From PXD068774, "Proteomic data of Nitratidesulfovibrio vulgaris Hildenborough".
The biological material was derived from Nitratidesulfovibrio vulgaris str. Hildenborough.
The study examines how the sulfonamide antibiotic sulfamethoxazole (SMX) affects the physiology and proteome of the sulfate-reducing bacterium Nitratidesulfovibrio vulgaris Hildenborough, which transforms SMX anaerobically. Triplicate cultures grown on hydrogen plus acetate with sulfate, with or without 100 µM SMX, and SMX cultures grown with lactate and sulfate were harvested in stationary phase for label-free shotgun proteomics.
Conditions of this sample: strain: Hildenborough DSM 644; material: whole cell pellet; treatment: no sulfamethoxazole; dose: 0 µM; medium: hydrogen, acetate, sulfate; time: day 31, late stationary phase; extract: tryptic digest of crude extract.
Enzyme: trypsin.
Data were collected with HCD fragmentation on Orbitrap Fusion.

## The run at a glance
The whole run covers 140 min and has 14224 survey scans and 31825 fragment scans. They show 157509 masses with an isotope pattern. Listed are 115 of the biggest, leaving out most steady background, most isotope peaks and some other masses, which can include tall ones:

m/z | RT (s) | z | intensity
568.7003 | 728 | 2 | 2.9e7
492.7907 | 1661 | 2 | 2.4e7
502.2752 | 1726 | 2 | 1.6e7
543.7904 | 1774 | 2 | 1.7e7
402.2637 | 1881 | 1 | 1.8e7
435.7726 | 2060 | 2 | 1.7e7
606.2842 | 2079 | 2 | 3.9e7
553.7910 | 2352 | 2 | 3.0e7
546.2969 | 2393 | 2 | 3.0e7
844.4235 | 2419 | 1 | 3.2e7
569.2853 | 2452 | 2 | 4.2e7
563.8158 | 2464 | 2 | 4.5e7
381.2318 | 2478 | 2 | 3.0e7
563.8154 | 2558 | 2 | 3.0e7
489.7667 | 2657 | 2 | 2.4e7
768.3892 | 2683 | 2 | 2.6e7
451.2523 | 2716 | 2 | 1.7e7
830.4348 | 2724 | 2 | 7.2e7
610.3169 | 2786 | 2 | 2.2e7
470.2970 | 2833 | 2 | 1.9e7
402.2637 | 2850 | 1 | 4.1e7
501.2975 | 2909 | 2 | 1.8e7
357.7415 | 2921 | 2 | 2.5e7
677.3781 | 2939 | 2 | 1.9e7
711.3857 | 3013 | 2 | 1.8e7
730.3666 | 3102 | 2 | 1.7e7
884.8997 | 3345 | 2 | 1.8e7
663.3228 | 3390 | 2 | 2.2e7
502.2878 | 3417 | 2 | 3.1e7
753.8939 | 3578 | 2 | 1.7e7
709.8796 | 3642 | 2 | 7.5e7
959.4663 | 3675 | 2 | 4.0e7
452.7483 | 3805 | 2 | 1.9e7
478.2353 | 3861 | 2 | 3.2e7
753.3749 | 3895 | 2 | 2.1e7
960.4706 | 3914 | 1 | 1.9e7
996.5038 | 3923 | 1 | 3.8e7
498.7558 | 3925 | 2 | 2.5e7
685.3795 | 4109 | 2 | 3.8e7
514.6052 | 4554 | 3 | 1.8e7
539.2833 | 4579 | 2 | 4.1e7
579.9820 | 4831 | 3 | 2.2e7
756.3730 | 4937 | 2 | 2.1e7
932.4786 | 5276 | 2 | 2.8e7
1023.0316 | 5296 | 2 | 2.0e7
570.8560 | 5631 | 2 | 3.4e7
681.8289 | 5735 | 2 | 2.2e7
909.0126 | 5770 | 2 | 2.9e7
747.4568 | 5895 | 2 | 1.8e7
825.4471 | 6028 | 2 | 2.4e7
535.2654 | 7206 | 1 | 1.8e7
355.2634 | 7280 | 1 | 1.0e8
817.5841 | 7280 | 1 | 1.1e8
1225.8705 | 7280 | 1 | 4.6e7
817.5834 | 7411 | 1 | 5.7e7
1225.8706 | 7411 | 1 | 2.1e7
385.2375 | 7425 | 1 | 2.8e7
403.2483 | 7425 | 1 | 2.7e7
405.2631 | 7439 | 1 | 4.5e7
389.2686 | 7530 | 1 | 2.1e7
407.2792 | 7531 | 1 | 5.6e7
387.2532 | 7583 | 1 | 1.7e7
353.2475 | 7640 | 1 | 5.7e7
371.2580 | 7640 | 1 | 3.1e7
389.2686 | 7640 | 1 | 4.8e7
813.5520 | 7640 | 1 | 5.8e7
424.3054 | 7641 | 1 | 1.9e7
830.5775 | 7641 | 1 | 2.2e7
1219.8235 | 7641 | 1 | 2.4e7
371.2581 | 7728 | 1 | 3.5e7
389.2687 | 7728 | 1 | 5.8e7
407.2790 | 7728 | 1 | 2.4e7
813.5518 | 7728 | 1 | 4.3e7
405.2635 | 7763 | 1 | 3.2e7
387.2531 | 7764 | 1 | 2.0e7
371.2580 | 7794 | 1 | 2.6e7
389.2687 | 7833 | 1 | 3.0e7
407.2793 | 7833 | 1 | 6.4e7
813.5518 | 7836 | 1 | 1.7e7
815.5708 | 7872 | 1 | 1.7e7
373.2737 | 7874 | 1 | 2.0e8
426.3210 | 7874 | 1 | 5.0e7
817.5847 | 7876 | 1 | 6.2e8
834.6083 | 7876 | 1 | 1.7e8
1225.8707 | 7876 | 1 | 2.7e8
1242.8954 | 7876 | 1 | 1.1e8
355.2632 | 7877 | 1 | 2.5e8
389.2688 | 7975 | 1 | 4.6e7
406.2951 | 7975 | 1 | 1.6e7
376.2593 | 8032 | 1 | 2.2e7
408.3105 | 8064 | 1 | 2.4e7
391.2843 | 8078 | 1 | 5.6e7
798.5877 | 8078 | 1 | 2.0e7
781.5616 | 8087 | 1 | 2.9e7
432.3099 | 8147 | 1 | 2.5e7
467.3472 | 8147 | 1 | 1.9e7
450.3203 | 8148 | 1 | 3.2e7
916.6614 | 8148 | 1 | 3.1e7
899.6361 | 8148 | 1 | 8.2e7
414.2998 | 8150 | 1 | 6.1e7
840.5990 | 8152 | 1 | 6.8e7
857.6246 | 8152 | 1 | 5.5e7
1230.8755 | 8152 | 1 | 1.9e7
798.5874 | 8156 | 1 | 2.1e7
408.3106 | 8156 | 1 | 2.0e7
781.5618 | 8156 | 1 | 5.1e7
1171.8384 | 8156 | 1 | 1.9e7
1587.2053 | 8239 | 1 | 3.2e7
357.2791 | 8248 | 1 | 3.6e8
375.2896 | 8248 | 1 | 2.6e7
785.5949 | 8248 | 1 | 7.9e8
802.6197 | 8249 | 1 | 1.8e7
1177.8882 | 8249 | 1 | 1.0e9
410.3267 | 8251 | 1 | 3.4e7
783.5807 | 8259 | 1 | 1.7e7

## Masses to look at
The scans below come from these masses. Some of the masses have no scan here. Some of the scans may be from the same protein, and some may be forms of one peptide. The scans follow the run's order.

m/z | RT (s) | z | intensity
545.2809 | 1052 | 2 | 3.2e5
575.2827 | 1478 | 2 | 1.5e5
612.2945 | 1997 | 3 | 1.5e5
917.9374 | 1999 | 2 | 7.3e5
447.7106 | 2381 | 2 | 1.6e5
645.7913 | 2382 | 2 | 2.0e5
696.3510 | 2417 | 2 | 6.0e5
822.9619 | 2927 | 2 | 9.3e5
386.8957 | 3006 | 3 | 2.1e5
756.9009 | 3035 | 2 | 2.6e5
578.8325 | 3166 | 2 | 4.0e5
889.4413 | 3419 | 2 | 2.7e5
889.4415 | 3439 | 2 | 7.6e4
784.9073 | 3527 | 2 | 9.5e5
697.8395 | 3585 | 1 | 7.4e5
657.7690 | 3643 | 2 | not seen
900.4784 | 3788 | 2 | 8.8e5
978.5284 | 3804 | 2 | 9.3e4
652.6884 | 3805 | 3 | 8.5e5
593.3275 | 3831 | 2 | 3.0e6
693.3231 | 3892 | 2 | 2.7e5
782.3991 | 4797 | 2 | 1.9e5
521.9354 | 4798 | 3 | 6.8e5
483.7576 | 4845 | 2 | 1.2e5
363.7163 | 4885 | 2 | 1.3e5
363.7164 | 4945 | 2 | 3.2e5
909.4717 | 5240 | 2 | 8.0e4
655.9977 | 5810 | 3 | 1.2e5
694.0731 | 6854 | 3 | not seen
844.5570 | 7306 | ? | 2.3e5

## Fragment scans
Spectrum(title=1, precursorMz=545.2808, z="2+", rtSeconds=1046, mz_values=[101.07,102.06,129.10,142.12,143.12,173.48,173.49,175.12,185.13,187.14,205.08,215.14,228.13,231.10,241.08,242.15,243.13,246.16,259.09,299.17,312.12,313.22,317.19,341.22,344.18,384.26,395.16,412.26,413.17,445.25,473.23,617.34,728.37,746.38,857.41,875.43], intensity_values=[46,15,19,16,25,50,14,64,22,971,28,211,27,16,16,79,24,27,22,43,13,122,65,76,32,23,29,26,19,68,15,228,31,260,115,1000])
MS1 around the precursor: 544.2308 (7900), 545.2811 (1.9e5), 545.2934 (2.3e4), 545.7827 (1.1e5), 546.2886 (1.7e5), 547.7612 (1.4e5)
Best match: TIEEATQAAR
Conf.: 0.99
Not ruled out: nothing close
From: Methyl-accepting chemotaxis protein (DVU_1975, Q72AL7)
Peaks accounted for: 875.43 (y8+), 187.14 (a2+), 746.38 (y7+), 617.34 (y6+), 215.14 (b2+), 857.41 (y8-H2O+), 445.25 (y4+), 317.19 (y3+), 175.12 (y1+), 101.07 (immonium Q), 344.18 (b3+), 728.37 (y7-H2O+), 246.16 (y2+), 243.13 (internal IE), 259.09 (internal EE), 241.08 (internal EE-H2O), 231.10 (internal EE-CO), 102.06 (immonium E), 473.23 (b4+)

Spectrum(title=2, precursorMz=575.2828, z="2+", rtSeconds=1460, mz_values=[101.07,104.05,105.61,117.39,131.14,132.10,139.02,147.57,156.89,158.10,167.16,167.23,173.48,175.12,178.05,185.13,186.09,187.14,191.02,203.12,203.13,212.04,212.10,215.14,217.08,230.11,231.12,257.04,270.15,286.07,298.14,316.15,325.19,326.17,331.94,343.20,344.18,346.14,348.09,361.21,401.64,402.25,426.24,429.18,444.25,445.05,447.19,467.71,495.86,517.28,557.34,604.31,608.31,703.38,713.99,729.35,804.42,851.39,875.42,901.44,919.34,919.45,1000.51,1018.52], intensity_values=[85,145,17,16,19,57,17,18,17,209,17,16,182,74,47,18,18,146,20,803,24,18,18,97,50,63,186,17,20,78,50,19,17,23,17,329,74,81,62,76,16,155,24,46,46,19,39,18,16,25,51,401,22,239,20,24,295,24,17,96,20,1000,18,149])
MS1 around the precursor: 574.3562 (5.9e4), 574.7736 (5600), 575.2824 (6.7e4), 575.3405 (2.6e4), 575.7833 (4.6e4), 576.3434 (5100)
Best match: MVDTVSDQVR
Conf.: 0.99
Not ruled out: nothing close
From: Methyl-accepting chemotaxis protein (DVU_1975, Q72AL7)
Peaks accounted for: 919.45 (y8+), 203.12 (a2+), 604.31 (y5+), 804.42 (y7+), 703.38 (y6+), 231.12 (b2+), 402.25 (y3+), 1018.52 (y9+), 104.05 (immonium M), 901.44 (y8-H2O+), 101.07 (immonium Q), 346.14 (b3+), 175.12 (y1+), 298.14 (internal VDT-H2O), 217.08 (internal DT), 429.18 (b4-H2O+), 447.19 (b4+), 517.28 (y4+), 316.15 (internal VDT), 1000.51 (y9-H2O+)

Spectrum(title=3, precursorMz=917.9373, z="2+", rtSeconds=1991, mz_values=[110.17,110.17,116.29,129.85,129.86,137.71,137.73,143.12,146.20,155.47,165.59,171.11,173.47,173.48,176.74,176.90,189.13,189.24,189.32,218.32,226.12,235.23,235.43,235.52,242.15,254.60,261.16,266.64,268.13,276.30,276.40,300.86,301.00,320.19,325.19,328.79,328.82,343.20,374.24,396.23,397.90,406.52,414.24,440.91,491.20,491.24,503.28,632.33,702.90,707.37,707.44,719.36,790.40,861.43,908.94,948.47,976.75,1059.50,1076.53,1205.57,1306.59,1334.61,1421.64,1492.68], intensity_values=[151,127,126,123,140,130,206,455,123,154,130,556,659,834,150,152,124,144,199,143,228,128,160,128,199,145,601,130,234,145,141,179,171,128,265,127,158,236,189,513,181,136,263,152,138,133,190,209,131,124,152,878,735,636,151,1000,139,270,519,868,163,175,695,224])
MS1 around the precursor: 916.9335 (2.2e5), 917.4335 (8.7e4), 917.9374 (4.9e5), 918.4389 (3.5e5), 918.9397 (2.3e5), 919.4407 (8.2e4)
Best match: GIATASEQ[Deamidated]QSAASEEINK
Conf.: 0.98
Not ruled out: nothing close
From: Methyl-accepting chemotaxis protein (DVU_1975, Q72AL7)
Peaks accounted for: 948.47 (y9+), 719.36 (y6+), 1205.57 (y11+), 790.40 (y7+), 1421.64 (y13+), 861.43 (y8+), 261.16 (y2+), 171.11 (b2+), 1076.53 (y10+), 396.23 (b5-H2O+), 143.12 (a2+), 1059.50 (y10-NH3+), 325.19 (b4-H2O+), 414.24 (b5+), 343.20 (b4+), 1492.68 (y14+), 632.33 (y5+), 242.15 (b3+), 503.28 (y4+), 374.24 (y3+), 1334.61 (y12+), 908.94 (prec-H2O++)

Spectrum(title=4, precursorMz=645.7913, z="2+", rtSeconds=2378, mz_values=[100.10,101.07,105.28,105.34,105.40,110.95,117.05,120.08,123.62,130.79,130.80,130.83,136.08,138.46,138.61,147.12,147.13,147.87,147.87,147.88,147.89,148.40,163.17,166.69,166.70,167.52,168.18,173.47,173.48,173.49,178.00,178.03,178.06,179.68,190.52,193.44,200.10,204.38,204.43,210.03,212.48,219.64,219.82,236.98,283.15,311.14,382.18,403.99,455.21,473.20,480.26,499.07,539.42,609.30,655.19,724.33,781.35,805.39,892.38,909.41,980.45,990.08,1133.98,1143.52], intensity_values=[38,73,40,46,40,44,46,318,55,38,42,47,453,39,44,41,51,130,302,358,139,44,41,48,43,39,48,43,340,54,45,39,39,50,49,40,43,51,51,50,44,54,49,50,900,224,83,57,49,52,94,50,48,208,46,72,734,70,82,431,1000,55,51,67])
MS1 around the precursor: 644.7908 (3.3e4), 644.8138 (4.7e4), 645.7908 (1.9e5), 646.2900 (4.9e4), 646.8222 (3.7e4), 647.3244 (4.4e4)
Best match: FYAQGDEAYAR
Conf.: 0.99
Not ruled out: nothing close
From: YhcH/YjgK/YiaL family protein (DVU_2308, Q729P2)
Peaks accounted for: 980.45 (y9+), 283.15 (a2+), 781.35 (y7+), 136.08 (immonium Y), 909.41 (y8+), 120.08 (immonium F), 311.14 (b2+), 609.30 (y5+), 480.26 (y4+), 382.18 (b3+), 892.38 (y8-NH3+), 101.07 (immonium Q), 724.33 (y6+), 1143.52 (y10+), 455.21 (y8++), 200.10 (internal AQ)

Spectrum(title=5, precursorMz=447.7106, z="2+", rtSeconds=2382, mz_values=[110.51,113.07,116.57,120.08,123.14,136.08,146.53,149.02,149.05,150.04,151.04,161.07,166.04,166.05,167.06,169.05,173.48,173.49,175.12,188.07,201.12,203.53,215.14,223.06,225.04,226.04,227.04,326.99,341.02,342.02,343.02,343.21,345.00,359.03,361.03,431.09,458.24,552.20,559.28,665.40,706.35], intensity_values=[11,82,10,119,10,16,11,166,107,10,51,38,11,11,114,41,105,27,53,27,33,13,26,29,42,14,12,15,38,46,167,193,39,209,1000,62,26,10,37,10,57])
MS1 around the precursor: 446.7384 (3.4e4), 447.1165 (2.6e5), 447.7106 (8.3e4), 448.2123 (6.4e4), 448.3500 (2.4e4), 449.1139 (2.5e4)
Best match: GMFTDPAR
Conf.: 0.99
Not ruled out: nothing close
From: Tryptophan--tRNA ligase (trpS, Q72FS1)
Peaks accounted for: 343.21 (y3+), 120.08 (immonium F), 706.35 (y6+), 175.12 (y1+), 161.07 (a2+), 559.28 (y5+), 458.24 (y4+)

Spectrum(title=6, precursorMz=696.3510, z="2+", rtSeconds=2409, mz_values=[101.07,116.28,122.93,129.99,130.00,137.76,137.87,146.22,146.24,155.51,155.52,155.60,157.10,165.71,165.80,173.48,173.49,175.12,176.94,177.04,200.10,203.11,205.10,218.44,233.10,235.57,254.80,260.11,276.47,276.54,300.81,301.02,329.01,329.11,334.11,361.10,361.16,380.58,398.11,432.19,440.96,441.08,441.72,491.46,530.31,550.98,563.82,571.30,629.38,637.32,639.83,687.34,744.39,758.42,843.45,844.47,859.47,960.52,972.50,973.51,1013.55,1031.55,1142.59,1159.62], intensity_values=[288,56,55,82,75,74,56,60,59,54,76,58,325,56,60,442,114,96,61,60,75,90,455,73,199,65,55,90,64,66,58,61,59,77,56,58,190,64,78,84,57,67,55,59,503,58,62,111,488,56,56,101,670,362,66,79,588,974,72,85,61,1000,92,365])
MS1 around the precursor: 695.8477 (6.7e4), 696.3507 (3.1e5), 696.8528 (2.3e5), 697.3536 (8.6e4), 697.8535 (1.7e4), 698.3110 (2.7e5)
Best match: TMQATTEVGNAIR
Conf.: 0.99
Not ruled out: nothing close
From: Methyl-accepting chemotaxis protein (DVU_1975, Q72AL7)
Peaks accounted for: 1031.55 (y10+), 960.52 (y9+), 859.47 (y8+), 530.31 (y5+), 629.38 (y6+), 205.10 (a2+), 1159.62 (y11+), 758.42 (y7+), 157.10 (internal VG), 101.07 (immonium Q), 233.10 (b2+), 361.16 (b3+), 571.30 (y11-H2O++), 687.34 (prec-H2O++), 175.12 (y1+), 1142.59 (y11-NH3+), 260.11 (internal MQ), 432.19 (b4+), 200.10 (internal QA), 1013.55 (y10-H2O+), 637.32 (y12-NH3++)

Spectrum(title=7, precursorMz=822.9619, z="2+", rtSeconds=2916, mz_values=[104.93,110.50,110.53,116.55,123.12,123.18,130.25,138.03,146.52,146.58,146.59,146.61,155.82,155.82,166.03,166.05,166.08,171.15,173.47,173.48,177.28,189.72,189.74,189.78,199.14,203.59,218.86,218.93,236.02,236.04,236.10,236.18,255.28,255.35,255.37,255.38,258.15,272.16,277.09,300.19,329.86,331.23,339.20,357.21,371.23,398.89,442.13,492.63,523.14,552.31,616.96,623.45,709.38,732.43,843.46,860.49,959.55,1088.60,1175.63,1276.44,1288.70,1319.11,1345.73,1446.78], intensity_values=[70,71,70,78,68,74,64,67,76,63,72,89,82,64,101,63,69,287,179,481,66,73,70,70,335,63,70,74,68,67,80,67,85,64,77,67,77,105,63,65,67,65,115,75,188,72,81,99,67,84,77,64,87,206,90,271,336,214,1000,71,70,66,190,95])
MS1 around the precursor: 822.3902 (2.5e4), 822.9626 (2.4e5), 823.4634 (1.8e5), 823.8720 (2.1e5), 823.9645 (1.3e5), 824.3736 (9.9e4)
Best match: VVTGISEVQSQSVALK
Conf.: 0.99
Not ruled out: nothing close
From: Methyl-accepting chemotaxis protein (DVU_1975, Q72AL7)
Peaks accounted for: 1175.63 (y11+), 959.55 (y9+), 199.14 (b2+), 171.15 (a2+), 860.49 (y8+), 1088.60 (y10+), 732.43 (y7+), 1345.73 (y13+), 371.23 (internal VTGI), 339.20 (b4-H2O+), 272.16 (internal TGI), 1446.78 (y14+), 843.46 (y8-NH3+), 258.15 (internal VTG), 357.21 (b4+), 1288.70 (y12+), 331.23 (y3+), 300.19 (b3+)

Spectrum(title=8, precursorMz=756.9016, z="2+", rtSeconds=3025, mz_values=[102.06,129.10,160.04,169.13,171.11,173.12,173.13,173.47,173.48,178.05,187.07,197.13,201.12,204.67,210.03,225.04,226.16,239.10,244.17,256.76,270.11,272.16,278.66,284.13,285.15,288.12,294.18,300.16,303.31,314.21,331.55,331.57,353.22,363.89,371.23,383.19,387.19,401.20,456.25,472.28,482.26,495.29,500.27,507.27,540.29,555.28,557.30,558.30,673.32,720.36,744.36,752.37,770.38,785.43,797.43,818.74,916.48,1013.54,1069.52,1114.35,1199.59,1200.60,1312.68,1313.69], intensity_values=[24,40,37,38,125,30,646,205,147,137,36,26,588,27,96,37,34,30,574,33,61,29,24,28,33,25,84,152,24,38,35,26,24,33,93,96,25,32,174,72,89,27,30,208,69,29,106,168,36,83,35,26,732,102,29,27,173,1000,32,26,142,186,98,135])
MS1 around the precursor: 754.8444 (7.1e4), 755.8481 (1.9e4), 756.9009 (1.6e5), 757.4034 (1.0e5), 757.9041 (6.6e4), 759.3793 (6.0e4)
Best match: TVLGEPPVYTPDPK
Conf.: 0.99
Not ruled out: nothing close
From: Late competence development protein ComFB (DVU_2489, Q728W3)
Peaks accounted for: 1013.54 (y9+), 173.13 (a2+), 201.12 (b2+), 244.17 (y2+), 507.27 (y9++), 1200.60 (y11+ isotope), 456.25 (y4+), 916.48 (y8+), 558.30 (internal PPVYT), 300.16 (internal LGE), 1199.59 (y11+), 1313.69 (y12+ isotope), 171.11 (internal LG), 557.30 (y5+), 1312.68 (y12+), 371.23 (b4+), 482.26 (b5-H2O+), 294.18 (internal PPV), 720.36 (y6+), 472.28 (a5+), 129.10 (y1-H2O+), 169.13 (internal PV-CO), 314.21 (b3+), 673.32 (internal PVYTPD), 187.07 (internal GE), 226.16 (y2-H2O+), 500.27 (b5+), 284.13 (internal GEP), 197.13 (internal PV), 353.22 (b4-H2O+), 102.06 (immonium E)

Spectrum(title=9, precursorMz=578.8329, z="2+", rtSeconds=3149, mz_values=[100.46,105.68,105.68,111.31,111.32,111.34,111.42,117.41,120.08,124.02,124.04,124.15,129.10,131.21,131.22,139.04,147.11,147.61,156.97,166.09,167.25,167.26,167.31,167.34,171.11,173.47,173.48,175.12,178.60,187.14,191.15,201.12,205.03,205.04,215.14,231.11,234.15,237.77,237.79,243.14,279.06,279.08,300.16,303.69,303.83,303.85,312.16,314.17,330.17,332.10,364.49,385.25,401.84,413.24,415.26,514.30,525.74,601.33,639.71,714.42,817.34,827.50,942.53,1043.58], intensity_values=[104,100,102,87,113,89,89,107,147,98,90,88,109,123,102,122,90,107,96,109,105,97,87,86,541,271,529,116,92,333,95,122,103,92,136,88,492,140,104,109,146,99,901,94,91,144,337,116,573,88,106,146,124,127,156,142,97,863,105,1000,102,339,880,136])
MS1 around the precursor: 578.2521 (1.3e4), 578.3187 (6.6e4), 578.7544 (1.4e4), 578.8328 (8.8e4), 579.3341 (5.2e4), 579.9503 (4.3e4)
Best match: LTDIISPIER
Conf.: 0.99
Not ruled out: nothing close
From: Flagellar motor switch protein FliN (fliN, Q72G17)
Peaks accounted for: 714.42 (y6+), 942.53 (y8+), 601.33 (y5+), 330.17 (b3+), 827.50 (y7+), 312.16 (b3-H2O+), 187.14 (a2+), 514.30 (y4+), 1043.58 (y9+), 215.14 (b2+), 175.12 (y1+)

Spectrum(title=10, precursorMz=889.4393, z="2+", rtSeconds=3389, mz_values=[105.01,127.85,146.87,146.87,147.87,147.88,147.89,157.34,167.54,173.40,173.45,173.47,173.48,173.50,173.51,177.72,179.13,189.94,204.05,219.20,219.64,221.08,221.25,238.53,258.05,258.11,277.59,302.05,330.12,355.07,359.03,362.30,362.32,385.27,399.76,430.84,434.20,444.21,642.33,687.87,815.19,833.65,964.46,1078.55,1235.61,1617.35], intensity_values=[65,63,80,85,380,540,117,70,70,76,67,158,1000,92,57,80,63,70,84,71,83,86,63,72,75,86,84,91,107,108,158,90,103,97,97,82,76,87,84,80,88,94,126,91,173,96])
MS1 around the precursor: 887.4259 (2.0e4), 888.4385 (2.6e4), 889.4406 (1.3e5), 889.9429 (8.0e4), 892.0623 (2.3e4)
Best match: SVEQVSAISAETAQAMR
Conf.: 0.60
Not ruled out: nothing close
From: Methyl-accepting chemotaxis protein (DVU_1975, Q72AL7), if the peptide is right
Peaks accounted for: 1235.61 (y12+), 964.46 (y9+), 444.21 (b4+)

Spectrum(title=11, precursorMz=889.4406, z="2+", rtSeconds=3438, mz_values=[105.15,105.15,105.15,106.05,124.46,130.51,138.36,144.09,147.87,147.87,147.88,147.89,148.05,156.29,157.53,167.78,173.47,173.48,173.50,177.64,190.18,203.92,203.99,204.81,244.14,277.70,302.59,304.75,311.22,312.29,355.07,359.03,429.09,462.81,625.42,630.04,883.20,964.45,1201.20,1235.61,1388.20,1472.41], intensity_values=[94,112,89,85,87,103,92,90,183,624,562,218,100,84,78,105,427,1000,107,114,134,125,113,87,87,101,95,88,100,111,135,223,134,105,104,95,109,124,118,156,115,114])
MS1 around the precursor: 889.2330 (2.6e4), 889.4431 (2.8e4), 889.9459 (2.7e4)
Best match: SVEQVSAISAETAQAMR
Conf.: 0.60
Not ruled out: nothing close
From: Methyl-accepting chemotaxis protein (DVU_1975, Q72AL7), if the peptide is right
Peaks accounted for: 1235.61 (y12+), 964.45 (y9+)

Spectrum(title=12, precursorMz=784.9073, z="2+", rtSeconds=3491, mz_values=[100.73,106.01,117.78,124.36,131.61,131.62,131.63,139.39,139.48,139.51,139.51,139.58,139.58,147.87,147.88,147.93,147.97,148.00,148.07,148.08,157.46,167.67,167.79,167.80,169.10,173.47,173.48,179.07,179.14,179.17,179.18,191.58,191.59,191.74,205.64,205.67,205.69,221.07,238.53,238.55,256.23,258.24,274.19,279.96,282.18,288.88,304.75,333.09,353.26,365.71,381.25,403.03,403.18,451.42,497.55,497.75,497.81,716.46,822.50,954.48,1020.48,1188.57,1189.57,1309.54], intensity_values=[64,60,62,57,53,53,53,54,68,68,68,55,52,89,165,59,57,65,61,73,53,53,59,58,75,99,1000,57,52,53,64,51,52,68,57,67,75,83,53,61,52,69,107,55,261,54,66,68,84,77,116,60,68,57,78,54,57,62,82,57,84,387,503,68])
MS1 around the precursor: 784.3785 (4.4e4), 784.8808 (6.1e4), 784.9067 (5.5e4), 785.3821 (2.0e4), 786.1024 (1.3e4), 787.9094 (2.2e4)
Best match: APLVPAGPYDAAGDVR
Conf.: 0.90
Not ruled out: nothing close
From: YhcH/YjgK/YiaL family protein (DVU_2308, Q729P2)
Peaks accounted for: 1189.57 (y12+ isotope), 1188.57 (y12+), 282.18 (b3+), 381.25 (b4+), 274.19 (y2+), 1020.48 (y10+), 353.26 (a4+), 169.10 (b2+)

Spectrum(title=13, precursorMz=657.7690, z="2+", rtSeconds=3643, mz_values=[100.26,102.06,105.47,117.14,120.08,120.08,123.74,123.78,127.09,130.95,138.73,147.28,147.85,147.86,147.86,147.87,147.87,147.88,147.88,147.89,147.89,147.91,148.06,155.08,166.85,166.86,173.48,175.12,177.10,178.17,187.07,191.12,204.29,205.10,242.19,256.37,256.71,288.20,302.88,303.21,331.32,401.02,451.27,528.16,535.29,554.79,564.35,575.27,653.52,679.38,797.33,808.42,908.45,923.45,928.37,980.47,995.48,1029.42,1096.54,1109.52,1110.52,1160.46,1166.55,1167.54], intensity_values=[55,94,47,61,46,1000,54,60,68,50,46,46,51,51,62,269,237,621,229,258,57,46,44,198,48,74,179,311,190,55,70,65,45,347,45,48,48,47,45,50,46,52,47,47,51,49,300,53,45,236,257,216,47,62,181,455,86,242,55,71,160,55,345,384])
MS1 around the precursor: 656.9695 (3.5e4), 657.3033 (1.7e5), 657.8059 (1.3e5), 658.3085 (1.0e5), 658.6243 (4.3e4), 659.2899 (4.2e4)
Best match: GPMTMADC[Carbamidomethyl]FER
Conf.: 0.99
Not ruled out: nothing close
From: cytochrome-c3 hydrogenase (hysB, Q72AS4)
Peaks accounted for: 120.08 (immonium F), 175.12 (y1+), 797.33 (y6+), 1029.42 (y8+), 155.08 (b2+), 928.37 (y7+), 102.06 (immonium E), 127.09 (a2+), 1160.46 (y9+)
Looks chimeric with: FGEGDEDYLIR, charge 2, m/z 657.30; its peaks: 205.10 (b2+), 288.20 (y2+), 564.35 (y4+), 679.38 (y5+), 808.42 (y6+), 923.45 (y7+), 980.47 (y8+), 1109.52 (y9+)

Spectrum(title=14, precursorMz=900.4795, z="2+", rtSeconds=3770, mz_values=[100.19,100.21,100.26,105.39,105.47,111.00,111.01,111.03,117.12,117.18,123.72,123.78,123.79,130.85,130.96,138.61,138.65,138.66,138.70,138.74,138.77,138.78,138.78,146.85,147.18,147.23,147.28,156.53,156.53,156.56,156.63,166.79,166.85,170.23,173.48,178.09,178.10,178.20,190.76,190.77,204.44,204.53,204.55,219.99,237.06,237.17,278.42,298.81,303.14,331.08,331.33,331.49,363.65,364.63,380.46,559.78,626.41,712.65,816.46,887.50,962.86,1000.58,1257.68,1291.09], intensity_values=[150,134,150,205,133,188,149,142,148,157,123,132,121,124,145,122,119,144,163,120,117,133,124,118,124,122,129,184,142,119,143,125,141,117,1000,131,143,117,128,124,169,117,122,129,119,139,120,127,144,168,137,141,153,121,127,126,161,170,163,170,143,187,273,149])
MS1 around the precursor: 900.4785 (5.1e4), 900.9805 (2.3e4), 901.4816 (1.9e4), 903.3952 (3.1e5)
Best match: EAATAVQELANQSQVLK
Conf.: 0.75
Not ruled out: nothing close
From: Methyl-accepting chemotaxis protein (DVU_1975, Q72AL7), if the peptide is right
Peaks accounted for: 1257.68 (y11+), 1000.58 (y9+), 887.50 (y8+), 816.46 (y7+)

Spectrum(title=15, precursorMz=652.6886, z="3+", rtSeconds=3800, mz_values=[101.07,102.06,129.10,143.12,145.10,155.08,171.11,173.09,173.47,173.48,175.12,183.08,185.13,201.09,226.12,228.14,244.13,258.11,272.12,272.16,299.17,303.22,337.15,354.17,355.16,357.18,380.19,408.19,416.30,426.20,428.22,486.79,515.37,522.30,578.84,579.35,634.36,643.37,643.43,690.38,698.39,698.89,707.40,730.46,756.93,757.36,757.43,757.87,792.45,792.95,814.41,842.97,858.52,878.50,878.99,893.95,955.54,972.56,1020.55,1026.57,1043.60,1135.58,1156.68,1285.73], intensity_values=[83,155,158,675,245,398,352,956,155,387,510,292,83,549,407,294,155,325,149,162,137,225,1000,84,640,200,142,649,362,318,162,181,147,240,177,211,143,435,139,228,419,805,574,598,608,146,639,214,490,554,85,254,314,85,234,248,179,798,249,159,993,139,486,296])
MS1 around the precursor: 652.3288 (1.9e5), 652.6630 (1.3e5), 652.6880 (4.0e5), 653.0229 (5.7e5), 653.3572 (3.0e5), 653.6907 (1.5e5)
Best match: EAATAVQELANQSQVLKR
Conf.: 0.99
Not ruled out: nothing close
From: Methyl-accepting chemotaxis protein (DVU_1975, Q72AL7)
Peaks accounted for: 1043.60 (y9+), 173.09 (a2+), 698.89 (y12-NH3++), 972.56 (y8+), 143.12 (internal AV-CO), 355.16 (b4-H2O+), 757.43 (y13++ isotope), 756.93 (y13++), 730.46 (y6+), 707.40 (y12++), 792.95 (y14++ isotope), 201.09 (b2+), 175.12 (y1+), 792.45 (y14++), 1156.68 (y10+), 643.37 (y11++), 698.39 (y12-H2O++), 416.30 (y3+), 171.11 (internal AV), 258.11 (internal QE), 426.20 (b5-H2O+), 858.52 (y7+), 1285.73 (y11+), 228.14 (internal VQ), 183.08 (b2-H2O+), 842.97 (y15++), 522.30 (y9++), 303.22 (y2+), 579.35 (y10++ isotope), 357.18 (internal VQE), 486.79 (y8++), 955.54 (y8-NH3+), 578.84 (y10++), 272.16 (internal TAV), 428.22 (internal AVQE), 1026.57 (y9-NH3+), 102.06 (a1+), 244.13 (a3+), 272.12 (b3+), 515.37 (y4+), 634.36 (y11-H2O++), 643.43 (y5+), 299.17 (internal AVQ), 878.50 (y16++), 101.07 (immonium Q), 185.13 (internal LA)

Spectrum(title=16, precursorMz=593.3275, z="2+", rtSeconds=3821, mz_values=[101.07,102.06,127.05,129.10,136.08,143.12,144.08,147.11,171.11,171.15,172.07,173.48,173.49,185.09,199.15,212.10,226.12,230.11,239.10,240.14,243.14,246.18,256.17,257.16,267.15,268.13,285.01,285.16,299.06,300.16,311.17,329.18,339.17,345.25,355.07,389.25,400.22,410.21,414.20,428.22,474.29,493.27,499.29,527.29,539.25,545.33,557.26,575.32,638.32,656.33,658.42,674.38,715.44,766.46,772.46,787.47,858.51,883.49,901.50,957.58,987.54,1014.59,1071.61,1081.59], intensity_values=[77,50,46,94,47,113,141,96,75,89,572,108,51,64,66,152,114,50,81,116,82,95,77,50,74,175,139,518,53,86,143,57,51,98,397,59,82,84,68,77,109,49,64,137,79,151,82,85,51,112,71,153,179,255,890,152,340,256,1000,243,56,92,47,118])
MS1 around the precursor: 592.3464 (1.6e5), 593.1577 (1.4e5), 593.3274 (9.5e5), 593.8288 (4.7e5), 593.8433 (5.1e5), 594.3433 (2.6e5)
Best match: NGLEGGLAEVVK
Conf.: 0.99
Not ruled out: nothing close
From: cytochrome-c3 hydrogenase (hysB, Q72AS4)
Peaks accounted for: 901.50 (y9+), 772.46 (y8+), 172.07 (b2+), 285.16 (b3+), 883.49 (y9-H2O+), 715.44 (y7+), 268.13 (b3-NH3+), 545.33 (y5+), 144.08 (a2+), 143.12 (internal GL-CO), 474.29 (y4+), 345.25 (y3+), 147.11 (y1+), 246.18 (y2+), 129.10 (y1-H2O+), 1014.59 (y10+), 171.15 (internal VV-CO), 300.16 (internal GLE), 243.14 (internal LE), 171.11 (internal GL), 267.15 (b3-H2O+), 658.42 (y6+), 414.20 (b4+), 199.15 (internal VV), 499.29 (y10-NH3++), 102.06 (immonium E), 257.16 (a3+), 1071.61 (y11+)

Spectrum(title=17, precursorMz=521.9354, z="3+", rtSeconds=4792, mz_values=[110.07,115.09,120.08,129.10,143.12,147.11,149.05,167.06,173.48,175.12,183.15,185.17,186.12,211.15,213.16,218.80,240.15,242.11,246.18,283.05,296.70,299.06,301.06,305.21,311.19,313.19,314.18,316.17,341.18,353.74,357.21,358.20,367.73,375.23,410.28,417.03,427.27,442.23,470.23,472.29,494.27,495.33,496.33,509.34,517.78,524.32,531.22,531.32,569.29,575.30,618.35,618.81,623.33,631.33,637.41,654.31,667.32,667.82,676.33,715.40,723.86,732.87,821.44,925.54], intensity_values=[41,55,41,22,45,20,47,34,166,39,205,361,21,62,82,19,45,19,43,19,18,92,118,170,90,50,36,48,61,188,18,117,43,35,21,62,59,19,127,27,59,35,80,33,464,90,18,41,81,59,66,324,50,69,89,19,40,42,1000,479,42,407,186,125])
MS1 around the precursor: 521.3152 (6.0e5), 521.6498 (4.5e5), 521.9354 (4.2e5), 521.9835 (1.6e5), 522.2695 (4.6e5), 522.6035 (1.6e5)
Best match: VLDSDGRPTPFFGR
Conf.: 0.99
Not ruled out: nothing close
From: cytochrome-c3 hydrogenase (hysB, Q72AS4)
Peaks accounted for: 676.33 (y12++), 517.78 (y9++), 732.87 (y13++), 185.17 (a2+), 618.81 (y11++), 821.44 (y7+), 213.16 (b2+), 575.30 (y10++), 623.33 (y5+), 667.82 (y12-NH3++), 723.86 (y13-H2O++), 120.08 (immonium F), 667.32 (y12-H2O++), 175.12 (y1+)
Looks chimeric with: IGKQPIPIPSGVEVK, charge 3, m/z 521.32; its peaks: 147.11 (y1+), 246.18 (y2+), 375.23 (y3+), 427.27 (b4+), 524.32 (b5+), 531.32 (y5+), 618.35 (y6+), 637.41 (b6+), 715.40 (y7+), 925.54 (y9+)

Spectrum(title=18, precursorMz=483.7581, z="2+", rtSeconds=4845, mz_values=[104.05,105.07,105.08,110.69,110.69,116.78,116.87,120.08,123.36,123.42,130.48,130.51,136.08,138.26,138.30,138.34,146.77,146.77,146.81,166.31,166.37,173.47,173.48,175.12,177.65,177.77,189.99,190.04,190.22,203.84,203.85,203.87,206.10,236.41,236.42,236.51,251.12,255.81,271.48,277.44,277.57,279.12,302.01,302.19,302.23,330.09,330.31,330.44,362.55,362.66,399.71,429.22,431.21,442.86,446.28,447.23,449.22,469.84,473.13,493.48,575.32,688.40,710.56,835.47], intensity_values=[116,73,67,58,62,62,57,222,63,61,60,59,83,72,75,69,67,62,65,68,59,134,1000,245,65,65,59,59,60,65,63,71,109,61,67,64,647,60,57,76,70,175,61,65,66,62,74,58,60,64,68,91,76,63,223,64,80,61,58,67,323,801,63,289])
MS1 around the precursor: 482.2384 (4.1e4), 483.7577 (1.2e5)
Best match: MFLESLAR
Conf.: 0.99
Not ruled out: nothing close
From: Tryptophan--tRNA ligase (trpS, Q72FS1)
Peaks accounted for: 688.40 (y6+), 251.12 (a2+), 575.32 (y5+), 835.47 (y7+), 175.12 (y1+), 446.28 (y4+), 120.08 (immonium F), 279.12 (b2+), 104.05 (immonium M)

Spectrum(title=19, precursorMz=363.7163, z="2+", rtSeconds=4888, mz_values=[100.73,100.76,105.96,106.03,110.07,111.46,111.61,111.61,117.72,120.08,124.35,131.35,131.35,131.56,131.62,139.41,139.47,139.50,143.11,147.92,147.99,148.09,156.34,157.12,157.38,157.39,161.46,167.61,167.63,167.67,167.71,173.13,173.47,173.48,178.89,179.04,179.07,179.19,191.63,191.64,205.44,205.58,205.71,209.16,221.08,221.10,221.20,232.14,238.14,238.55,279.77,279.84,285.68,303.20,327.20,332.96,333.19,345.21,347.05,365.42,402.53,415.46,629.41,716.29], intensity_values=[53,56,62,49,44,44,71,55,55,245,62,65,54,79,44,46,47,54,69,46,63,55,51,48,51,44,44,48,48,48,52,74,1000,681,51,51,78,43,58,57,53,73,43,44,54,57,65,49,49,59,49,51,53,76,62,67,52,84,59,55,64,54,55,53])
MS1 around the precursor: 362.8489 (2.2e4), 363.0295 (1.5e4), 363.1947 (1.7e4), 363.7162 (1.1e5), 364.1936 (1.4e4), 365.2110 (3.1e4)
Best match: no peptide assigned

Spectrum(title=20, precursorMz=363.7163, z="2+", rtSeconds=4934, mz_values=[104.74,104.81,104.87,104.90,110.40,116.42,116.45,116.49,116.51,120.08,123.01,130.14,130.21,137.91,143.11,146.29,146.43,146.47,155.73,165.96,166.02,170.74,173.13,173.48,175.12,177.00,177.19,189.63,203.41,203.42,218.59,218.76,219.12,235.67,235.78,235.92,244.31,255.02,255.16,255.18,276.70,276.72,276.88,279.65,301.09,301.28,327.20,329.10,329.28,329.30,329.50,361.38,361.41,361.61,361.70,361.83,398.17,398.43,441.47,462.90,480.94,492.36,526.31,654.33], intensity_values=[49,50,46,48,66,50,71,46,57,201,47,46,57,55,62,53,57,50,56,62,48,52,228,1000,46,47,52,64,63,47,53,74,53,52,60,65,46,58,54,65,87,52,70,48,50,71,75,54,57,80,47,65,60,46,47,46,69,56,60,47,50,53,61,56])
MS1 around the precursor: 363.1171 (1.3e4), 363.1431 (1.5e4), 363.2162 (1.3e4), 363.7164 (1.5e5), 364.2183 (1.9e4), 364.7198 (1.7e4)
Best match: not identified

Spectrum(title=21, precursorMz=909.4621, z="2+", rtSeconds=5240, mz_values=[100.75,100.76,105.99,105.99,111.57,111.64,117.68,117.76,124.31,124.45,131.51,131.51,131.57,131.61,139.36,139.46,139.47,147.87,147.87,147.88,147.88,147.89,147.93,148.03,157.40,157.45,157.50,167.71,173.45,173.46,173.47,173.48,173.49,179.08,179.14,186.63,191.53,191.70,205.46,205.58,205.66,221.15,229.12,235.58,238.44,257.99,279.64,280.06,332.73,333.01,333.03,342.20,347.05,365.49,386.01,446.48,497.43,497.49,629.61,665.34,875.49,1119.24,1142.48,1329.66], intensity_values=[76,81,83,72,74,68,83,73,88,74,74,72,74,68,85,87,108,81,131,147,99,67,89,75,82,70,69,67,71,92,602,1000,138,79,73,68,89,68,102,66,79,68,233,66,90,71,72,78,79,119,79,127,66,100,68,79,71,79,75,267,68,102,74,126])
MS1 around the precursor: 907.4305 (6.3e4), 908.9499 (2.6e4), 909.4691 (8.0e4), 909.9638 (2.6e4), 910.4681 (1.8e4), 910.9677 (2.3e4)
Best match: unassigned

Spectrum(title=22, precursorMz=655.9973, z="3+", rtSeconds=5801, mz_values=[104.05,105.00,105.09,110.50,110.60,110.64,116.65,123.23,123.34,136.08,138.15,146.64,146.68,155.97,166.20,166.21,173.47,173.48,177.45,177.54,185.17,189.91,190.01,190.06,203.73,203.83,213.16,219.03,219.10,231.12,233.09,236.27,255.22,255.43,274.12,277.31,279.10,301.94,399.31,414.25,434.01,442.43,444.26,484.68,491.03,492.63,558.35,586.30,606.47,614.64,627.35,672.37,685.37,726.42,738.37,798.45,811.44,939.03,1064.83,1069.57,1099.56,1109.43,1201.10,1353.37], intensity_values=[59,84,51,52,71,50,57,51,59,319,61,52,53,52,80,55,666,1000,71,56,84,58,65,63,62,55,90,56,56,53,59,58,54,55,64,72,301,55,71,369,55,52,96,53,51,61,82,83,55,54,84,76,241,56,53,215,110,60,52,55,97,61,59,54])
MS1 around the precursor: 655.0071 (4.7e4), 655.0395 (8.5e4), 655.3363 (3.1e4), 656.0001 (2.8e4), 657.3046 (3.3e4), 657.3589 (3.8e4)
Best match: unassigned
A peptide near this m/z would explain some peaks: VLDWLVGDPAAR, charge 2, m/z 656.36; its peaks: 213.16 (b2+), 414.25 (y4+), 586.30 (y6+), 627.35 (b5+), 685.37 (y7+), 726.42 (b6+), 798.45 (y8+), 1099.56 (y10+)

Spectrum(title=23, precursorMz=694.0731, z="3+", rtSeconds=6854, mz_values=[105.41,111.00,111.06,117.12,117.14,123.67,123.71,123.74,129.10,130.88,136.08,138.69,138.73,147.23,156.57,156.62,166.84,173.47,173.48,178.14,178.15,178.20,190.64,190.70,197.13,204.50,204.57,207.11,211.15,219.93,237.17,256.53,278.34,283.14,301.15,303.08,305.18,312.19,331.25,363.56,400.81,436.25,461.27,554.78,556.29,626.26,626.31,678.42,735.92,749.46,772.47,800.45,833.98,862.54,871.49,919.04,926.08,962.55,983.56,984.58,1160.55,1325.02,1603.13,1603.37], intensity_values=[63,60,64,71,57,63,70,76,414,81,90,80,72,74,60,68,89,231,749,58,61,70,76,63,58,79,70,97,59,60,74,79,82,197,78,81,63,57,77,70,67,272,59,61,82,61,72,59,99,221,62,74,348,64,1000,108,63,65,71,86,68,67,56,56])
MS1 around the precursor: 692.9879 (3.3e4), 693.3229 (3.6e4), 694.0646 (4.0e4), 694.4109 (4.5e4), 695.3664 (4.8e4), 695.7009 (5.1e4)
Best match: YAPLTPIVGALLPAEIGVTGK
Conf.: 0.90
Not ruled out: nothing close
From: TadE-like domain-containing protein (DVU_2128, Q72A69)
Peaks accounted for: 871.49 (y9+), 129.10 (y1-H2O+), 436.25 (y9++), 207.11 (a2+), 136.08 (immonium Y), 984.58 (y10+), 983.56 (b10+), 305.18 (y3+), 461.27 (y5+), 312.19 (internal PLT)

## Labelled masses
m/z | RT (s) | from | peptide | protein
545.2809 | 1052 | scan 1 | TIEEATQAAR | Methyl-accepting chemotaxis protein (Q72AL7)
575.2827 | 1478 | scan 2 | MVDTVSDQVR | Methyl-accepting chemotaxis protein (Q72AL7)
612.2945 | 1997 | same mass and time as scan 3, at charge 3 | GIATASEQ[Deamidated]QSAASEEINK | Methyl-accepting chemotaxis protein (Q72AL7)
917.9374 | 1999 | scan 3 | GIATASEQ[Deamidated]QSAASEEINK | Methyl-accepting chemotaxis protein (Q72AL7)
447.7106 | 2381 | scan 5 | GMFTDPAR | trpS
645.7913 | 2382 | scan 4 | FYAQGDEAYAR | YhcH/YjgK/YiaL family protein (Q729P2)
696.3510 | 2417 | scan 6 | TMQATTEVGNAIR | Methyl-accepting chemotaxis protein (Q72AL7)
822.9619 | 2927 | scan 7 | VVTGISEVQSQSVALK | Methyl-accepting chemotaxis protein (Q72AL7)
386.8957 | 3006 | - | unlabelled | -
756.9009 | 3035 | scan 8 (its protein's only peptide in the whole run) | TVLGEPPVYTPDPK | Late competence development protein ComFB (Q728W3) (rests on one peptide)
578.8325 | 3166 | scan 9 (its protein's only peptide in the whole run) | LTDIISPIER | fliN (rests on one peptide)
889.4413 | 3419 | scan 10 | SVEQVSAISAETAQAMR (uncertain) | Methyl-accepting chemotaxis protein (Q72AL7), if the peptide is right
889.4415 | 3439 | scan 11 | SVEQVSAISAETAQAMR (uncertain) | Methyl-accepting chemotaxis protein (Q72AL7), if the peptide is right
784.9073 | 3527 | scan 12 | APLVPAGPYDAAGDVR | YhcH/YjgK/YiaL family protein (Q729P2)
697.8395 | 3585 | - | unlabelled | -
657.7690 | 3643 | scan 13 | GPMTMADC[Carbamidomethyl]FER | hysB
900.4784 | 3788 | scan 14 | EAATAVQELANQSQVLK (uncertain) | Methyl-accepting chemotaxis protein (Q72AL7), if the peptide is right
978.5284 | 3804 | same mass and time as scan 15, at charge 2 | EAATAVQELANQSQVLKR | Methyl-accepting chemotaxis protein (Q72AL7)
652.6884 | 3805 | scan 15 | EAATAVQELANQSQVLKR | Methyl-accepting chemotaxis protein (Q72AL7)
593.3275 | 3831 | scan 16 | NGLEGGLAEVVK | hysB
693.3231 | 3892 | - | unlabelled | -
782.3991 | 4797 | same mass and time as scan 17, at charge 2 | VLDSDGRPTPFFGR | hysB
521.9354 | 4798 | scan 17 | VLDSDGRPTPFFGR | hysB
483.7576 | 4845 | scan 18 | MFLESLAR | trpS
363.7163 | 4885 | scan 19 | unlabelled | -
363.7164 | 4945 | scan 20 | unlabelled | -
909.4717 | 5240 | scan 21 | unlabelled | -
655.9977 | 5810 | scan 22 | unlabelled | -
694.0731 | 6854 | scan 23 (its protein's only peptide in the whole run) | YAPLTPIVGALLPAEIGVTGK | TadE-like domain-containing protein (Q72A69) (rests on one peptide)
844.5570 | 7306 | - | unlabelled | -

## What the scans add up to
- Scans 1, 2, 3, 6, 7 and 15: 6 peptides of Methyl-accepting chemotaxis protein (DVU_1975, Q72AL7). These scans cover residues 405-420, 482-494, 513-522, 534-561 and 579-596 of its 604 residues. Scans 10, 11 and 14 may belong here too.
- Scans 4 and 12: 2 peptides of YhcH/YjgK/YiaL family protein (DVU_2308, Q729P2). These scans cover residues 86-112 of its 163 residues.
- Scans 5 and 18: 2 peptides of Tryptophan--tRNA ligase (trpS, Q72FS1). These scans cover residues 221-228 and 275-282 of its 329 residues.
- Scans 13, 16 and 17: 3 peptides of cytochrome-c3 hydrogenase (hysB, Q72AS4). These scans cover residues 214-239 and 274-284 of its 317 residues.